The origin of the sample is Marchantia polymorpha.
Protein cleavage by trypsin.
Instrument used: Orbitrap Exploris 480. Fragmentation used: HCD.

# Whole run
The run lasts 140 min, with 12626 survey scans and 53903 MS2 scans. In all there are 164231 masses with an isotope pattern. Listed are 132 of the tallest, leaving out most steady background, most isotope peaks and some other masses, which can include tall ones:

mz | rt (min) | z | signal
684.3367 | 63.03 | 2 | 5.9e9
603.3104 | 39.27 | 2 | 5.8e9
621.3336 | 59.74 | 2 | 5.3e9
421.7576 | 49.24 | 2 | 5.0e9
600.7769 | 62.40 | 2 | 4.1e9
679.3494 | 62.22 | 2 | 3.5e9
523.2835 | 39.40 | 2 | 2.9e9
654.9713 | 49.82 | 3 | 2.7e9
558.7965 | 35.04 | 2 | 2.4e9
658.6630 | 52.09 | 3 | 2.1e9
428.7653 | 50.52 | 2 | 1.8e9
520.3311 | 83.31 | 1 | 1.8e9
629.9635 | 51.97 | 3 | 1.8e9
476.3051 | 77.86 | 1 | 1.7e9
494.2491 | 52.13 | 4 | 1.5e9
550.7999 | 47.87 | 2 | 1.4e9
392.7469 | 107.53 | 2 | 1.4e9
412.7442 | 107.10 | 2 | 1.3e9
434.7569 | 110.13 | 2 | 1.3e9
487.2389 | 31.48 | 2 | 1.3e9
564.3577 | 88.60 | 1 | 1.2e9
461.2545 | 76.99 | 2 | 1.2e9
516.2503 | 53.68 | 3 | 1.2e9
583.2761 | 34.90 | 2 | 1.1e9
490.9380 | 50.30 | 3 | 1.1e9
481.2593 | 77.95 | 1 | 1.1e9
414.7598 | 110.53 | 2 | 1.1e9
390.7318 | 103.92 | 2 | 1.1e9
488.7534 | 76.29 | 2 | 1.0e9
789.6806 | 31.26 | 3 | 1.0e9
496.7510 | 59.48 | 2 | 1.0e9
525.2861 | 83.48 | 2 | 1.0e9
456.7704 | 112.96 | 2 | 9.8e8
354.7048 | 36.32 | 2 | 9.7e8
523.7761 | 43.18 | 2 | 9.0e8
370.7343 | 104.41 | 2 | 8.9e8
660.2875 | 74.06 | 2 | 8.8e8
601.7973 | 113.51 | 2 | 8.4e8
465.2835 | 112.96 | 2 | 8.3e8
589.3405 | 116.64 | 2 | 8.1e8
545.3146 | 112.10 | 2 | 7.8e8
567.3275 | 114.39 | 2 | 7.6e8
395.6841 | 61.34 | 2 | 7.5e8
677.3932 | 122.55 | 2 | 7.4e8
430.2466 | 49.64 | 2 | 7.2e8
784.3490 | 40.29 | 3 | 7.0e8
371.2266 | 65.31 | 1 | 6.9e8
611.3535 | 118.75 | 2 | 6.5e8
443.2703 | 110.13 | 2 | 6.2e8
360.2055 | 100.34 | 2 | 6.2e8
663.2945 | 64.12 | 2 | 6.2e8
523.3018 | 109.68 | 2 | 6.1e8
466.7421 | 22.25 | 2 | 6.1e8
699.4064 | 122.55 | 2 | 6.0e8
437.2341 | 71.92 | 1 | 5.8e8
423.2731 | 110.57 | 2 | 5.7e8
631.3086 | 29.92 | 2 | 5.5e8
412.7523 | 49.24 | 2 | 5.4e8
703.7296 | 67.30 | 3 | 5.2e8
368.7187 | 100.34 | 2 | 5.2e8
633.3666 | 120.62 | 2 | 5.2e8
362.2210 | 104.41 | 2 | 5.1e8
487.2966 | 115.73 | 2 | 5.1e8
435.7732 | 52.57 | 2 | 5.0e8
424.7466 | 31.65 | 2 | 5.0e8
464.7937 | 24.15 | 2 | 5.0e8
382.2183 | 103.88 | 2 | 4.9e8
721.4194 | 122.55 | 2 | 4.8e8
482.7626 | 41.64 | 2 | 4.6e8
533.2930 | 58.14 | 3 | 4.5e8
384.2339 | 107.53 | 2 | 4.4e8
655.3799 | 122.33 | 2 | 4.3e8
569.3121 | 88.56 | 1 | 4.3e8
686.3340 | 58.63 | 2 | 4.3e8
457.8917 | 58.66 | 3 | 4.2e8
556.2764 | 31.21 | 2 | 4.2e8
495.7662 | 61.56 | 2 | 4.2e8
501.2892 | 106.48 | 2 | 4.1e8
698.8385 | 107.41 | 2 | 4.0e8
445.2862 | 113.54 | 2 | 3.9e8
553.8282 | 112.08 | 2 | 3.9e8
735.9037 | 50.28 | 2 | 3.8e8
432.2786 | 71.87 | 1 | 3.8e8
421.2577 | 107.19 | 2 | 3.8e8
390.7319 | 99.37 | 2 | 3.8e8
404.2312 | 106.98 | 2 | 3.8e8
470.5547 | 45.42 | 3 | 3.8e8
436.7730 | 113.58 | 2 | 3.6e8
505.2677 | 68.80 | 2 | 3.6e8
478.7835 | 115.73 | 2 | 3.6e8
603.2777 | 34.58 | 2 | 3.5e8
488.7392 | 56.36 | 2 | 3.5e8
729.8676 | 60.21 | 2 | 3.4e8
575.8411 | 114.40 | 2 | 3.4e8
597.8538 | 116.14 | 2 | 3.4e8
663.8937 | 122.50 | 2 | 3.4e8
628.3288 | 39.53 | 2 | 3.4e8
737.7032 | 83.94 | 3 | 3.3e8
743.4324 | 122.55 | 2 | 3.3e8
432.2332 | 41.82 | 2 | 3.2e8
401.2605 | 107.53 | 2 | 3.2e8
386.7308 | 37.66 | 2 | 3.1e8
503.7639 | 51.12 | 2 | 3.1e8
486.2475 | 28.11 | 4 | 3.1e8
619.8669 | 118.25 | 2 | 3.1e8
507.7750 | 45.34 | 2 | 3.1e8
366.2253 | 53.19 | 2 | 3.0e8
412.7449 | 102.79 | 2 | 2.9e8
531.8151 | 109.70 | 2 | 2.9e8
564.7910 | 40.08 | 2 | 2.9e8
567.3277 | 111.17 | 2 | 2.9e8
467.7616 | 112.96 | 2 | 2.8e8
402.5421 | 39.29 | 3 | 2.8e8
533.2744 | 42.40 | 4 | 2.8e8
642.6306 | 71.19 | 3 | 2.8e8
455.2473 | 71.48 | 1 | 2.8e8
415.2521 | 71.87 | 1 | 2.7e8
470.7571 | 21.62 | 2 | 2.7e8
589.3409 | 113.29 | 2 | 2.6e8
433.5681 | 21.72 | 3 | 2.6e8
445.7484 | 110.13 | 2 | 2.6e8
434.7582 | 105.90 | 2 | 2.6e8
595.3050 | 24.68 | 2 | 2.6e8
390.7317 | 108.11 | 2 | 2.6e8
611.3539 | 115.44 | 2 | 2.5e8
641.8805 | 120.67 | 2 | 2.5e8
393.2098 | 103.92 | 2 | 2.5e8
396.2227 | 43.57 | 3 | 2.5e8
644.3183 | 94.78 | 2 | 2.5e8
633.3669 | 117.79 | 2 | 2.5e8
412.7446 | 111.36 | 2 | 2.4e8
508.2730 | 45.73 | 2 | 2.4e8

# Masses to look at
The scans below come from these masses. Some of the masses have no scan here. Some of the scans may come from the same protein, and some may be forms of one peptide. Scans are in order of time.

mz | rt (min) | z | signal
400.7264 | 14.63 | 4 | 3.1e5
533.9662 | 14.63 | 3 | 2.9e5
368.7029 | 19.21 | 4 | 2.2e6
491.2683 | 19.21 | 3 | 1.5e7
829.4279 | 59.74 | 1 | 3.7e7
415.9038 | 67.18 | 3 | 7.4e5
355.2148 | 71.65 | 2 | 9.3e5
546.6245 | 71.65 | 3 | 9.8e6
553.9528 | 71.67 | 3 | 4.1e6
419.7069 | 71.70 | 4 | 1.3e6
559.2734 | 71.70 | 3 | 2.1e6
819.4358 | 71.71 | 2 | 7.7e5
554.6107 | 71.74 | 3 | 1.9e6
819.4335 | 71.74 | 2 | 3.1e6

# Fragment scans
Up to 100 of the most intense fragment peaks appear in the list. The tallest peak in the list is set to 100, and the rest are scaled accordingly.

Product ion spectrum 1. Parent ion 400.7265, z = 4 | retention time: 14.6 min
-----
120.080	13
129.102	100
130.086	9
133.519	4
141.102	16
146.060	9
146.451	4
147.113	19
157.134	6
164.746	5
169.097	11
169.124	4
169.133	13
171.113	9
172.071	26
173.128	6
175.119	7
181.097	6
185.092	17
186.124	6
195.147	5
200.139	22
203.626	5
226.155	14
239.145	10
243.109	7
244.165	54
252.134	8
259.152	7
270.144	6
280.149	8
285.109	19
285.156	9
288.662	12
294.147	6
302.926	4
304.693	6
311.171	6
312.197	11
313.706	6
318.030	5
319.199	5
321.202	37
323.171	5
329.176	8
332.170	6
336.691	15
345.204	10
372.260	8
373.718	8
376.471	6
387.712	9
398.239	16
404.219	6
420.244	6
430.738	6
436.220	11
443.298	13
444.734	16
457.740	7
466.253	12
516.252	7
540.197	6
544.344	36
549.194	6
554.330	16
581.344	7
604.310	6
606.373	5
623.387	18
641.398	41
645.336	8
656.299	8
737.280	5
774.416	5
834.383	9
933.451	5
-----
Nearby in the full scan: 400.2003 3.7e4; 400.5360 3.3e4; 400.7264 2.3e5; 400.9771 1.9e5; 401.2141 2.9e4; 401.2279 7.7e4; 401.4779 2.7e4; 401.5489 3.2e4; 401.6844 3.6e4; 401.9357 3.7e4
Peptide: KKM(+15.99)EALGNAPTAKPK
Assignment confidence: firm, 99%
Fragment ions:
* 129.10 = b2^2
* 130.09 = y1-17
* 141.10 = int(AP-28)
* 147.11 = y1
* 169.10 = int(AP)
* 171.11 = int(LG)
* 172.07 = int(GN)
* 200.14 = int(AK)
* 226.16 = y2-18
* 243.11 = int(GNA)
* 244.17 = y2
* 252.13 = int(APT-18)
* 270.14 = int(APT)
* 285.16 = int(LGN)
* 294.15 = b5-17^2
* 312.20 = y6-18^2
* 321.20 = y6^2
* 372.26 = y3
* 387.71 = b7^2
* 398.24 = int(PTAK)
* 436.22 = b8-17^2
* 443.30 = y4
* 444.73 = b8^2
* 516.25 = b4-17
* 544.34 = y5
* 604.31 = b5
* 623.39 = y6-18
* 641.40 = y6
* 774.42 = b7

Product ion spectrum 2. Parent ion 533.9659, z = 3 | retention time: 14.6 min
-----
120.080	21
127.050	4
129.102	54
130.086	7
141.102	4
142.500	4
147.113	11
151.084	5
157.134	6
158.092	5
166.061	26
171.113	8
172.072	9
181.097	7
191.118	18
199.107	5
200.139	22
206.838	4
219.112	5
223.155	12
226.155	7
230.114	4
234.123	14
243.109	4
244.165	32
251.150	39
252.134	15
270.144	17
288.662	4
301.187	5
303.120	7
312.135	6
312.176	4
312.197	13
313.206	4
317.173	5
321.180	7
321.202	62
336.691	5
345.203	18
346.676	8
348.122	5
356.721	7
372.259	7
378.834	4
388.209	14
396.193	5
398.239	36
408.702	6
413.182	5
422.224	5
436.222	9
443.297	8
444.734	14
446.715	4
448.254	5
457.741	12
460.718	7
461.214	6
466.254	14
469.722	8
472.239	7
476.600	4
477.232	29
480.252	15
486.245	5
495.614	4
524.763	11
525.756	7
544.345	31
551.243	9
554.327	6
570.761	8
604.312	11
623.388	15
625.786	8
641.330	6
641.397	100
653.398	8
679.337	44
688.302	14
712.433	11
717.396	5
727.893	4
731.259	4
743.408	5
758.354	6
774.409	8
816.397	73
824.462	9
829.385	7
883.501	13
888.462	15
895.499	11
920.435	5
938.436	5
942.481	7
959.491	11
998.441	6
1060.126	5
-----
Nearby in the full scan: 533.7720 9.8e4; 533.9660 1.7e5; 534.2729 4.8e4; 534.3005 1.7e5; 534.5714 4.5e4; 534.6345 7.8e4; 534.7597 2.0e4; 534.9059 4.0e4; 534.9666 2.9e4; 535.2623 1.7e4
Same neutral mass as scan 1, at another charge and at about the same time. The peaks in common include scan 1's b8^2, y1, y2, y3, y4, y5, y6 and y6^2.
Peptide: KKM(+15.99)EALGNAPTAKPK
Assignment confidence: firm, 99%
Fragment ions:
* 129.10 = b2^2
* 130.09 = y1-17
* 147.11 = y1
* 226.16 = y2-18
* 243.11 = int(GNA)
* 244.17 = y2
* 252.13 = int(APT-18)
* 270.14 = int(APT)
* 301.19 = int(TAK)
* 312.20 = y6-18^2
* 321.20 = y6^2
* 348.12 = int(M(+15.99)EA)
* 356.72 = y7^2
* 372.26 = y3
* 398.24 = int(PTAK)
* 436.22 = b8-17^2
* 443.30 = y4
* 444.73 = b8^2
* 480.25 = b9^2
* 544.35 = y5
* 604.31 = b5
* 623.39 = y6-18
* 641.40 = y6
* 653.40 = b6-64
* 712.43 = y7
* 717.40 = b6
* 727.89 = y14-17^2
* 824.46 = b8-64
* 883.50 = y9
* 888.46 = b8
* 895.50 = b9-64
* 959.49 = b9

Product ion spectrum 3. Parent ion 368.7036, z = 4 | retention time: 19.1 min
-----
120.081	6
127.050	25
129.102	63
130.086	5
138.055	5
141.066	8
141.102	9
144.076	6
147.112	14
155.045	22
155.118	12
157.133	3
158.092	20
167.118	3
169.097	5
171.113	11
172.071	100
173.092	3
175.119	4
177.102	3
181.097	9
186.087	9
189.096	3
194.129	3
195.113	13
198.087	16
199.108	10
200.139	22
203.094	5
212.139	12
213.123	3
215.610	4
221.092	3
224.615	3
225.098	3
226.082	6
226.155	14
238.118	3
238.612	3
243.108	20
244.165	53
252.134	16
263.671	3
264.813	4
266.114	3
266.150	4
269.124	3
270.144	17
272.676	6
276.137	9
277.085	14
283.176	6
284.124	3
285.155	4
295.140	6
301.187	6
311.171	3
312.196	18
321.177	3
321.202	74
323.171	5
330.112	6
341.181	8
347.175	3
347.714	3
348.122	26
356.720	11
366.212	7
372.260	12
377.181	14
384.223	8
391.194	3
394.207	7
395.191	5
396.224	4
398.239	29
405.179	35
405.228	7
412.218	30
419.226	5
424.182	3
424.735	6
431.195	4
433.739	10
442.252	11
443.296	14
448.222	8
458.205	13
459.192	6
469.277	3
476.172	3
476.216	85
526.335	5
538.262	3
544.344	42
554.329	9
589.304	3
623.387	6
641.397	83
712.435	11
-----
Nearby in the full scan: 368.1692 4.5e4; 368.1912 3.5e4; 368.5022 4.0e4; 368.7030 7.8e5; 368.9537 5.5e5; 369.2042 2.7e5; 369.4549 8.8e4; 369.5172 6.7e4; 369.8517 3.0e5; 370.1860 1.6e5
Relative to scan 2, the neutral mass is about 128.09 Da lighter. The peaks in common include that scan's y2, y3, y4, y5, y6, y6^2, y7 and y7^2. Shifted by that mass: scan 2's b5 to 476.22 (b4 here), b6 to 589.30 (b5 here).
Peptide: KM(+15.99)EALGNAPTAKPK
Assignment confidence: firm, 99%
Fragment ions:
* 129.10 = y1-18
* 130.09 = y1-17
* 141.10 = int(AP-28)
* 144.08 = int(GN-28)
* 147.11 = y1
* 158.09 = int(NA-28)
* 169.10 = int(AP)
* 171.11 = int(LG)
* 172.07 = int(GN)
* 173.09 = int(TA)
* 181.10 = int(PT-18)
* 186.09 = int(NA)
* 199.11 = int(PT)
* 200.14 = int(AK)
* 203.09 = b3^2
* 212.14 = b2-64
* 226.16 = y2-18
* 238.61 = b4^2
* 243.11 = int(GNA)
* 244.17 = y2
* 252.13 = int(APT-18)
* 263.67 = y5-18^2
* 270.14 = int(APT)
* 272.68 = y5^2
* 276.14 = b2
* 277.09 = int(M(+15.99)E)
* 283.18 = int(TAK-18)
* 285.16 = int(LGN)
* 301.19 = int(TAK)
* 312.20 = y6-18^2
* 321.20 = y6^2
* 330.11 = int(M(+15.99)EA-18)
* 341.18 = b3-64
* 347.71 = y7-18^2
* 348.12 = int(M(+15.99)EA)
* 356.72 = y7^2
* 372.26 = y3
* 377.18 = a3
* 398.24 = int(PTAK)
* 405.18 = b3
* 405.23 = y8-17^2
* 412.22 = b4-64
* 433.74 = y9-17^2
* 442.25 = y9^2
* 443.30 = y4
* 448.22 = a4
* 458.21 = b4-18
* 459.19 = b4-17
* 476.22 = b4
* 526.34 = y5-18
* 544.34 = y5
* 589.30 = b5
* 623.39 = y6-18
* 641.40 = y6
* 712.44 = y7

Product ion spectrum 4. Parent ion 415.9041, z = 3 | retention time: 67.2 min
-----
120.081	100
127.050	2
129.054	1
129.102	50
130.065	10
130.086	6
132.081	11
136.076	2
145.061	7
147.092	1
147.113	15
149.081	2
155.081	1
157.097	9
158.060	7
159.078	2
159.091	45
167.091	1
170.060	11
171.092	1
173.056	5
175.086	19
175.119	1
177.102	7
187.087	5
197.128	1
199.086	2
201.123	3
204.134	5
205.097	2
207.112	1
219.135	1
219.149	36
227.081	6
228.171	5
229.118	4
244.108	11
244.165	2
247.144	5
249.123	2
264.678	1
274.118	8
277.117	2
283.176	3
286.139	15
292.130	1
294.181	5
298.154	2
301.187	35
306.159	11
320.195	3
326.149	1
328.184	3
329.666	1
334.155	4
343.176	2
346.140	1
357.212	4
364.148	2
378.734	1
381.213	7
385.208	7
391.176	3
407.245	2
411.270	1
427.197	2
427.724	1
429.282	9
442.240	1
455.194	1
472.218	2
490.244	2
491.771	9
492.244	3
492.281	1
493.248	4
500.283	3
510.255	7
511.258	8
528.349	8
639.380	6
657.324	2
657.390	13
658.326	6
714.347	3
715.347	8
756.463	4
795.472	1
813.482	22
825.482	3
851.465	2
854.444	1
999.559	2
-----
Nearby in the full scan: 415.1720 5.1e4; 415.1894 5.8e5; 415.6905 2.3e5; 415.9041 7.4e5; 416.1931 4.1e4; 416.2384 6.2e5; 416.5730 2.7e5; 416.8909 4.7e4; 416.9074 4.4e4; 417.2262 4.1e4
Peptide: VFWGVEVKPGK
Assignment confidence: firm, 99%
Fragment ions:
* 120.08 = immonium F
* 129.10 = y1-18
* 130.09 = y1-17
* 147.11 = y1
* 155.08 = int(PG)
* 157.10 = int(GV)
* 159.09 = immonium W
* 201.12 = int(VE-28)
* 204.13 = y2
* 219.15 = a2
* 228.17 = int(VK)
* 229.12 = int(VE)
* 244.11 = int(WG)
* 247.14 = b2
* 264.68 = y5^2
* 283.18 = y3-18
* 286.14 = int(GVE)
* 301.19 = y3
* 306.16 = int(FW-28)
* 320.20 = y6-18^2
* 328.18 = int(VEV)
* 334.16 = int(FW)
* 343.18 = int(WGV)
* 357.21 = int(EVK)
* 378.73 = y7^2
* 385.21 = int(GVEV)
* 391.18 = int(FWG)
* 407.25 = y8^2
* 411.27 = y4-18
* 429.28 = y4
* 472.22 = int(WGVE)
* 490.24 = b4
* 491.77 = y9-17^2
* 500.28 = y9^2
* 528.35 = y5
* 639.38 = y6-18
* 657.39 = y6
* 756.46 = y7
* 795.47 = y8-18
* 813.48 = y8
* 999.56 = y9

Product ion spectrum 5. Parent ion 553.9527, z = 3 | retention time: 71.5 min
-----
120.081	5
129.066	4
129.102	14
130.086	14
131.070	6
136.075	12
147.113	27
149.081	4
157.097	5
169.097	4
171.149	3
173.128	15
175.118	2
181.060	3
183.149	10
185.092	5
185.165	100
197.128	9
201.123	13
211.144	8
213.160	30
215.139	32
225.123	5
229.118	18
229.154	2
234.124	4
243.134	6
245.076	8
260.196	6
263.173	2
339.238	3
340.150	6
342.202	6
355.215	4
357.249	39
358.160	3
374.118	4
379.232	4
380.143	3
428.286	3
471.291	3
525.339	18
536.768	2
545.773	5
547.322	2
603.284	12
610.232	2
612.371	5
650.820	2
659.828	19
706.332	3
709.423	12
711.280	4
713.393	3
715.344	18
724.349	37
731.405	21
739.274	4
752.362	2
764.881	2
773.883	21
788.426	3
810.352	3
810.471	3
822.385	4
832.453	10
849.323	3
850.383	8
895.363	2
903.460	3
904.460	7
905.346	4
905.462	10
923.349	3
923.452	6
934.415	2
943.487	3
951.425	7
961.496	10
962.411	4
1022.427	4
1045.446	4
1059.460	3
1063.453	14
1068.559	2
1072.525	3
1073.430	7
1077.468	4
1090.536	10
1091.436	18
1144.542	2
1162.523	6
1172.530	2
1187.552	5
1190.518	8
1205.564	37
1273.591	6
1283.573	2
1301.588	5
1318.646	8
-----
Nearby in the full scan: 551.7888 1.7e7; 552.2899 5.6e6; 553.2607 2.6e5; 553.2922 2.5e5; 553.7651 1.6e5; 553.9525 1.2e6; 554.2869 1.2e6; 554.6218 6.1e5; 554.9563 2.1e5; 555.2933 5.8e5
Peptide: IVEIDEETPSPAPLK + a sodium ion in place of a proton (+21.982 Da) (site open)
Assignment confidence: good, 90%
Fragment ions:
* 129.10 = y1-18
* 130.09 = y1-17
* 147.11 = y1
* 157.10 = int(PS-28)
* 169.10 = int(PA)
* 183.15 = int(PL-28)
* 185.09 = int(PS)
* 185.17 = a2
* 201.12 = int(VE-28)
* 211.14 = int(PL)
* 213.16 = b2
* 215.14 = int(EI-28)
* 225.12 = int(EI-18)
* 229.12 = int(VE)
* 243.13 = int(EI)
* 260.20 = y2
* 263.17 = y5^2
* 339.24 = y3-18
* 340.15 = int(EID-18)
* 342.20 = b3
* 355.22 = y7^2
* 357.25 = y3
* 358.16 = int(EID)
* 379.23 = int(PAPL)
* 380.14 = int(IDE(+21.98))
* 428.29 = y4
* 525.34 = y5
* 536.77 = y10-18^2
* 545.77 = y10^2
* 603.28 = y11^2
* 612.37 = y6
* 650.82 = y12-18^2
* 659.83 = y12^2
* 709.42 = y7
* 715.34 = y13-18^2
* 724.35 = y13^2
* 764.88 = y14-18^2
* 773.88 = y14^2
* 810.47 = y8
* 822.39 = a7
* 850.38 = b7
* 951.43 = b8
* 1072.53 = y10-18
* 1090.54 = y10
* 1187.55 = y11-18
* 1205.56 = y11
* 1318.65 = y12

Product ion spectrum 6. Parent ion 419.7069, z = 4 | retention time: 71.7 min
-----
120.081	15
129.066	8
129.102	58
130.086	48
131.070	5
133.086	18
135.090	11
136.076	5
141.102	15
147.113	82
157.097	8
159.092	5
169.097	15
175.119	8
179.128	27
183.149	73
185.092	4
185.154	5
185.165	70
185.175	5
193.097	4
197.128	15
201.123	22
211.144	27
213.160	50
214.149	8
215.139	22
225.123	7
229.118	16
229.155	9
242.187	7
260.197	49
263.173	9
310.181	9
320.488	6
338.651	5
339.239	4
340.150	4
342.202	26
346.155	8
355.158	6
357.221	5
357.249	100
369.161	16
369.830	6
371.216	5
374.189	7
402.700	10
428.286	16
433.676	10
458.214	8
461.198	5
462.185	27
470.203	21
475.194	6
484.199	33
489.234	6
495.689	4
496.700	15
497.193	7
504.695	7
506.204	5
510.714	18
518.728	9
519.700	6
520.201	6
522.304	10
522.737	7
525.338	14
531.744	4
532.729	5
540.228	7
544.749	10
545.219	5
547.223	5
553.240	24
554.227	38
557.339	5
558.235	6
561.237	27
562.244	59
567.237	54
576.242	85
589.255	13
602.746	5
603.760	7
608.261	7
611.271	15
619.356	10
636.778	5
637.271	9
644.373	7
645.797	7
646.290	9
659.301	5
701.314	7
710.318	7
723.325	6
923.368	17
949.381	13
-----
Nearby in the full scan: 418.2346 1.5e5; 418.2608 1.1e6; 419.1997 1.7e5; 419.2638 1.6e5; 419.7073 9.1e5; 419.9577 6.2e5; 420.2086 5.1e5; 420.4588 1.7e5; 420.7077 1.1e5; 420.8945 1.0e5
Against scan 5, the neutral mass is about 15.96 Da heavier. Shared peaks include scan 5's b2, b3, y1, y2, y3, y4, y5 and y5^2. Shifted by that mass, divided by the ion's charge: that scan's y11^2 to 611.27.
Peptide: IVEIDEETPSPAPLK, carrying a calcium ion in place of two protons (+37.947 Da) at an undetermined site
Assignment confidence: good, 90%
Fragment ions:
* 129.10 = y1-18
* 130.09 = y1-17
* 147.11 = y1
* 179.13 = y3^2
* 185.17 = a2
* 213.16 = b2
* 242.19 = y2-18
* 260.20 = y2
* 263.17 = y5^2
* 339.24 = y3-18
* 342.20 = b3
* 357.25 = y3
* 428.29 = y4
* 525.34 = y5
* 608.26 = b5
* 611.27 = y11^2
* 659.30 = y12-17^2
* 723.33 = y13-18^2
* 949.38 = b8-18

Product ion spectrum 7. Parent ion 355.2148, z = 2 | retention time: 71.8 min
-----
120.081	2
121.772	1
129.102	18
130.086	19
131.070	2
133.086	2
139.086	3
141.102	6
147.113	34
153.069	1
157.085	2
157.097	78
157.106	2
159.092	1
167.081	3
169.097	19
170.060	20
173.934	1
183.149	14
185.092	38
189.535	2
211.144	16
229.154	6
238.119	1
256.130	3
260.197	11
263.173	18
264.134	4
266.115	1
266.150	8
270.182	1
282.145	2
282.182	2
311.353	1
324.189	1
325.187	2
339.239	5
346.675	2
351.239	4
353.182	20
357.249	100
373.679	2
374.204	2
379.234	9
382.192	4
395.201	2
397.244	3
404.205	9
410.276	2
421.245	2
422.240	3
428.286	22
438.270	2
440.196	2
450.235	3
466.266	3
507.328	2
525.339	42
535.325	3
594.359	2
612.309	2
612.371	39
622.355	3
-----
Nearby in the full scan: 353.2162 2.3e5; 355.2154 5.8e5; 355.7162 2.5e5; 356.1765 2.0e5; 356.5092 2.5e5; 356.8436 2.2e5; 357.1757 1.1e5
Against scan 5, this peptide measures about 950.42 Da lighter. The two peak together, so the shorter may have broken off the longer in the ion source. Shared peaks include that scan's y1, y2, y3, y4, y5, y5^2 and y6.
Peptide: PSPAPLK
Assignment confidence: firm, 99%
Fragment ions:
* 129.10 = y1-18
* 130.09 = y1-17
* 141.10 = int(PA-28)
* 147.11 = y1
* 157.10 = a2
* 167.08 = b2-18
* 169.10 = int(PA)
* 183.15 = int(PL-28)
* 185.09 = b2
* 211.14 = int(PL)
* 238.12 = int(SPA-18)
* 256.13 = int(SPA)
* 260.20 = y2
* 263.17 = y5^2
* 264.13 = b3-18
* 266.15 = int(PAP)
* 282.15 = b3
* 282.18 = int(APL)
* 325.19 = a4
* 339.24 = y3-18
* 353.18 = b4
* 357.25 = y3
* 379.23 = int(PAPL)
* 410.28 = y4-18
* 422.24 = a5
* 428.29 = y4
* 450.24 = b5
* 525.34 = y5
* 594.36 = y6-18
* 612.37 = y6

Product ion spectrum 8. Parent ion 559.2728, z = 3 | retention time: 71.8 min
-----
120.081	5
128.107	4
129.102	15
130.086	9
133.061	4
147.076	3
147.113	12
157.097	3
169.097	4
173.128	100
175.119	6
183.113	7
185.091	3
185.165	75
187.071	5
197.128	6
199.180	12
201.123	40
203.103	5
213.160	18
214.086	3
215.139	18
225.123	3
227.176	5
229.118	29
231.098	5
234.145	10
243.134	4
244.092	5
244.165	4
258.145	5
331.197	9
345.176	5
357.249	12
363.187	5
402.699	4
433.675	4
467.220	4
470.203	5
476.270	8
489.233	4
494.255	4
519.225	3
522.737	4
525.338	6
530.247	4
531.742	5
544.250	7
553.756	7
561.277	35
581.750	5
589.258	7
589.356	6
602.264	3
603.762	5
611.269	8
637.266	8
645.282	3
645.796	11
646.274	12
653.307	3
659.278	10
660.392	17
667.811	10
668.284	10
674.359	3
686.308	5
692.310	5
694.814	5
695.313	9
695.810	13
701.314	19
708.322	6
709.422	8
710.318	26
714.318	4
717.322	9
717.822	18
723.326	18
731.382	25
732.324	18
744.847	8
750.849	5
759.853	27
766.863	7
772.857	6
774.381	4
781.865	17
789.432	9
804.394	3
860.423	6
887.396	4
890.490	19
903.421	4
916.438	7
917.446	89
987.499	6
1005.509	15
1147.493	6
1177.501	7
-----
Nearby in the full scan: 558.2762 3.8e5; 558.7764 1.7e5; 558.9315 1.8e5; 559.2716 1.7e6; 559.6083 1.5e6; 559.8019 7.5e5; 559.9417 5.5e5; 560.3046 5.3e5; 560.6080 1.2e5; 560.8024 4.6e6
The same neutral mass as scan 6, in a different charge state and at about the same time. A modification may sit on another residue here, which would move the fragments between the two sites. Shared peaks include scan 6's b2, y1, y3, y5 and y11^2.
Peptide: IVEIDEETPSPAPLK + a calcium ion in place of two protons (+37.947 Da) (site open)
Assignment confidence: good, 90%
Fragment ions:
* 129.10 = y1-18
* 130.09 = y1-17
* 147.11 = y1
* 185.17 = a2
* 213.16 = b2
* 357.25 = y3
* 489.23 = y9^2
* 525.34 = y5
* 553.76 = y10^2
* 602.26 = y11-18^2
* 611.27 = y11^2
* 667.81 = y12^2
* 709.42 = y7
* 723.33 = y13-18^2
* 732.32 = y13^2
* 772.86 = y14-18^2
* 781.87 = y14^2

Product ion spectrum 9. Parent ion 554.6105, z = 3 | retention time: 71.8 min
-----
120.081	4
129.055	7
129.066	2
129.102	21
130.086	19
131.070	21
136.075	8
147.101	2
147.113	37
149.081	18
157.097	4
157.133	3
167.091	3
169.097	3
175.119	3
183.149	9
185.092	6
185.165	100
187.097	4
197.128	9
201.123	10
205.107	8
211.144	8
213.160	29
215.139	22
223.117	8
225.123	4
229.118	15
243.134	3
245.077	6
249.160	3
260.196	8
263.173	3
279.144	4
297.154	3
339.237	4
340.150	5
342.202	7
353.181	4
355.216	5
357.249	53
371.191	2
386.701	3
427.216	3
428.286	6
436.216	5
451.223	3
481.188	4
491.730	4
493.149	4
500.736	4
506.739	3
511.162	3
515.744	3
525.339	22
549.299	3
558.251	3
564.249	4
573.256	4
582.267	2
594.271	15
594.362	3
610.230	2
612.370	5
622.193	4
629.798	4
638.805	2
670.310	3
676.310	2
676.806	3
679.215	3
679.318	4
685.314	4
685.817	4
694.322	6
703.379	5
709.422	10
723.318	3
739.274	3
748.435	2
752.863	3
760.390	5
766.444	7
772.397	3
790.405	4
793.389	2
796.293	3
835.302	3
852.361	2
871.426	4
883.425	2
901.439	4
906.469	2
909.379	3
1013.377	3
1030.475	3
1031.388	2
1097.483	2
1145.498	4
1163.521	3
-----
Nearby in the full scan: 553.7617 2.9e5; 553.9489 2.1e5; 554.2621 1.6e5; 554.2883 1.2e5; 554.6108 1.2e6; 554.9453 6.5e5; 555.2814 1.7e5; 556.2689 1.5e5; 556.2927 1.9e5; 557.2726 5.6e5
Relative to scan 5, this peptide measures about 1.97 Da heavier. The peaks in common include that scan's y2, y3, y4, y5, y5^2, y6, y7 and y7^2. Moved by the same mass: scan 5's b7 to 852.36.
Peptide: IVEIDEETPSPAPLK and an aluminium ion in place of three protons (+23.958 Da), position not fixed by the fragments
Assignment confidence: good, 90%
Fragment ions:
* 129.10 = y1-18
* 130.09 = y1-17
* 147.11 = y1
* 157.10 = int(PS-28)
* 169.10 = int(PA)
* 183.15 = int(PL-28)
* 185.09 = int(PS)
* 185.17 = a2
* 201.12 = int(VE-28)
* 211.14 = int(PL)
* 213.16 = b2
* 215.14 = int(EI-28)
* 225.12 = int(EI-18)
* 229.12 = int(VE)
* 243.13 = int(EI)
* 260.20 = y2
* 263.17 = y5^2
* 339.24 = y3-18
* 342.20 = b3
* 353.18 = int(PSPA)
* 355.22 = y7^2
* 357.25 = y3
* 428.29 = y4
* 481.19 = int(VEID(+23.96))
* 511.16 = int(EID(+23.96)E)
* 525.34 = y5
* 594.27 = b5
* 594.36 = y6-18
* 612.37 = y6
* 709.42 = y7
* 723.32 = b6
* 852.36 = b7

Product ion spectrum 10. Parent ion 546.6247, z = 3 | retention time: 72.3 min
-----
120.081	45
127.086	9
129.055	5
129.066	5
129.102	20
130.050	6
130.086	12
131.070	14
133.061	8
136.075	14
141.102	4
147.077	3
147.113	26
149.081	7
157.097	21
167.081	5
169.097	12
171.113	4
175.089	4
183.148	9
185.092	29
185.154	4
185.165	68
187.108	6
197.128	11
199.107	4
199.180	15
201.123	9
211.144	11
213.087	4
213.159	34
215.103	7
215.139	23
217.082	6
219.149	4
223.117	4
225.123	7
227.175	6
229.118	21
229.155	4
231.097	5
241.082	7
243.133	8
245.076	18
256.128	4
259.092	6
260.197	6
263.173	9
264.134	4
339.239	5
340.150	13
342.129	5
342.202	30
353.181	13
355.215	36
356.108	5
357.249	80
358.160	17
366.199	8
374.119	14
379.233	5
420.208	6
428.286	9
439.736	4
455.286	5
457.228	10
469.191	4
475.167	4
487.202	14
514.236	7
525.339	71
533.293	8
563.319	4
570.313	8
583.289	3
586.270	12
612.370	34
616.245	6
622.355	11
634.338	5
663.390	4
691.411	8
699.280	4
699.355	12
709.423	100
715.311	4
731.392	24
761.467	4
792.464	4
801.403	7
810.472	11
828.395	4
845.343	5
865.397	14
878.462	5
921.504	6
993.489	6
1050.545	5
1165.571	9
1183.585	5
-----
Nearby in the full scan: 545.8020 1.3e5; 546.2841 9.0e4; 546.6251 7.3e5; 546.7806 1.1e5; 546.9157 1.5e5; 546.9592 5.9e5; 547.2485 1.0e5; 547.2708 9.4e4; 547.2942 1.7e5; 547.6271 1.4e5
Compared with scan 5, the neutral mass is about 21.98 Da lighter. The peaks in common include that scan's y3, y4, y5, y5^2, y6, y7, y7^2 and y8. Moved by the same mass: scan 5's b7 to 828.40, y11 to 1183.59.
Peptide: IVEIDEETPSPAPLK
Assignment confidence: firm, 99%
Fragment ions:
* 129.10 = y1-18
* 130.09 = y1-17
* 141.10 = int(PA-28)
* 147.11 = y1
* 157.10 = int(PS-28)
* 167.08 = int(PS-18)
* 169.10 = int(PA)
* 171.11 = int(TP-28)
* 183.15 = int(PL-28)
* 185.09 = int(PS)
* 185.17 = a2
* 199.11 = int(TP)
* 201.12 = int(VE-28)
* 211.14 = int(PL)
* 213.09 = int(ET-18)
* 213.16 = b2
* 215.14 = int(EI-28)
* 217.08 = int(DE-28)
* 225.12 = int(EI-18)
* 229.12 = int(VE)
* 231.10 = int(ET)
* 241.08 = int(EE-18)
* 243.13 = int(EI)
* 245.08 = int(DE)
* 256.13 = int(SPA)
* 259.09 = int(EE)
* 260.20 = y2
* 263.17 = y5^2
* 339.24 = y3-18
* 340.15 = int(EID-18)
* 342.20 = b3
* 353.18 = int(PSPA)
* 355.22 = y7^2
* 356.11 = int(DEE-18)
* 357.25 = y3
* 358.16 = int(EID)
* 374.12 = int(DEE)
* 379.23 = int(PAPL)
* 428.29 = y4
* 455.29 = b4
* 457.23 = int(VEID)
* 475.17 = int(DEET)
* 487.20 = int(EIDE)
* 525.34 = y5
* 563.32 = int(PSPAPL)
* 570.31 = b5
* 583.29 = y11-18^2
* 612.37 = y6
* 691.41 = y7-18
* 699.36 = b6
* 709.42 = y7
* 792.46 = y8-18
* 810.47 = y8
* 828.40 = b7
* 921.50 = y9-18
* 1050.55 = y10-18
* 1165.57 = y11-18
* 1183.59 = y11

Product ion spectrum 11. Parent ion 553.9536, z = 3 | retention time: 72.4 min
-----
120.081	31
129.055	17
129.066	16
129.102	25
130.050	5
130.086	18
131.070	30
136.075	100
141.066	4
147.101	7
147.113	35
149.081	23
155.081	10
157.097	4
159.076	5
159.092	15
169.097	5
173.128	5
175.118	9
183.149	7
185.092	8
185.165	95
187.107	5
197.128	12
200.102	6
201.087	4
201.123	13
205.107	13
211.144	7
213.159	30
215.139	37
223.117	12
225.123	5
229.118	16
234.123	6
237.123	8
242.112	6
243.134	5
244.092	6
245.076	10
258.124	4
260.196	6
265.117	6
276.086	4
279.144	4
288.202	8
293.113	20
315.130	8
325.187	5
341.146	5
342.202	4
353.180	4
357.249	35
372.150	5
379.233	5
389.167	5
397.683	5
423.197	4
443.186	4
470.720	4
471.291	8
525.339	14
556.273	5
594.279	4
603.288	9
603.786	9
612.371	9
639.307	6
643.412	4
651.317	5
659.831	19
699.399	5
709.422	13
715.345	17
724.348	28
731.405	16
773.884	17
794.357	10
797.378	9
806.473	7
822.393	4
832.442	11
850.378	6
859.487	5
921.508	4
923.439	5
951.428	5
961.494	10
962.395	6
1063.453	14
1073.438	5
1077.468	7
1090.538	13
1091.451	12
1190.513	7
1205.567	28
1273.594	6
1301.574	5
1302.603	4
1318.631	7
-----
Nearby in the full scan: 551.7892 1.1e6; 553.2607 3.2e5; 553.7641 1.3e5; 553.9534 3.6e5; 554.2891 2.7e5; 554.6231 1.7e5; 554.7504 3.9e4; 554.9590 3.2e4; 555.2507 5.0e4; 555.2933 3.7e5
Same precursor as scan 5. A modification may sit on another residue here, which would move the fragments between the two sites. The peaks in common include scan 5's y6, y7, y10, y11, y11^2, y12^2, y13^2 and y14^2.
Peptide: IVEIDEETPSPAPLK with a sodium ion in place of a proton (+21.982 Da) (unlocalised)
Assignment confidence: good, 90%
Fragment ions:
* 129.10 = y1-18
* 130.09 = y1-17
* 147.11 = y1
* 185.17 = a2
* 213.16 = b2
* 260.20 = y2
* 342.20 = b3
* 353.18 = int(PSPA)
* 357.25 = y3
* 379.23 = int(PAPL)
* 525.34 = y5
* 594.28 = y11-18^2
* 603.29 = y11^2
* 603.79 = y11^2+i
* 612.37 = y6
* 651.32 = y12-17^2
* 659.83 = y12^2
* 709.42 = y7
* 715.35 = y13-18^2
* 724.35 = y13^2
* 773.88 = y14^2
* 850.38 = b7
* 951.43 = b8
* 961.49 = y9
* 1090.54 = y10
* 1205.57 = y11

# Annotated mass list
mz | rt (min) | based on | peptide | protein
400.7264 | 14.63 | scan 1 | KKM(+15.99)EALGNAPTAKPK | FK506-binding protein (A0AAF6BJJ2)
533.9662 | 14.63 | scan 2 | KKM(+15.99)EALGNAPTAKPK | FK506-binding protein (A0AAF6BJJ2)
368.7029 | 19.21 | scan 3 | KM(+15.99)EALGNAPTAKPK | FK506-binding protein (A0AAF6BJJ2)
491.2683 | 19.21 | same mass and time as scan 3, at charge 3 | KM(+15.99)EALGNAPTAKPK | FK506-binding protein (A0AAF6BJJ2)
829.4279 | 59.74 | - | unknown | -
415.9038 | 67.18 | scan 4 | VFWGVEVKPGK | FK506-binding protein (A0AAF6BJJ2)
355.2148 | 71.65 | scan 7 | PSPAPLK | FK506-binding protein (A0AAF6BJJ2)
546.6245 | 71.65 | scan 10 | IVEIDEETPSPAPLK | FK506-binding protein (A0AAF6BJJ2)
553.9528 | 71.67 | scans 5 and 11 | IVEIDEETPSPAPLK and a sodium ion in place of a proton (+21.982 Da), position not fixed by the fragments | FK506-binding protein (A0AAF6BJJ2)
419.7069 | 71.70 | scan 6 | IVEIDEETPSPAPLK plus a calcium ion in place of two protons (+37.947 Da), site not determined | FK506-binding protein (A0AAF6BJJ2)
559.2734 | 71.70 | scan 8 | IVEIDEETPSPAPLK plus a calcium ion in place of two protons (+37.947 Da), site not determined | FK506-binding protein (A0AAF6BJJ2)
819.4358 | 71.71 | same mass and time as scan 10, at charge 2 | IVEIDEETPSPAPLK | FK506-binding protein (A0AAF6BJJ2)
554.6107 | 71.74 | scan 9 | IVEIDEETPSPAPLK with an aluminium ion in place of three protons (+23.958 Da); the site is not settled | FK506-binding protein (A0AAF6BJJ2)
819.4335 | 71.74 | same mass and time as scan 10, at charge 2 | IVEIDEETPSPAPLK | FK506-binding protein (A0AAF6BJJ2)

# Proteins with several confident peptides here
- Scans 1, 2, 3, 4, 5, 6, 7, 8, 9, 10 and 11: 5 peptides of FK506-binding protein (Mp_5g18010, A0AAF6BJJ2). These scans cover residues 2-12, 143-157 and 178-192 of its 447 residues.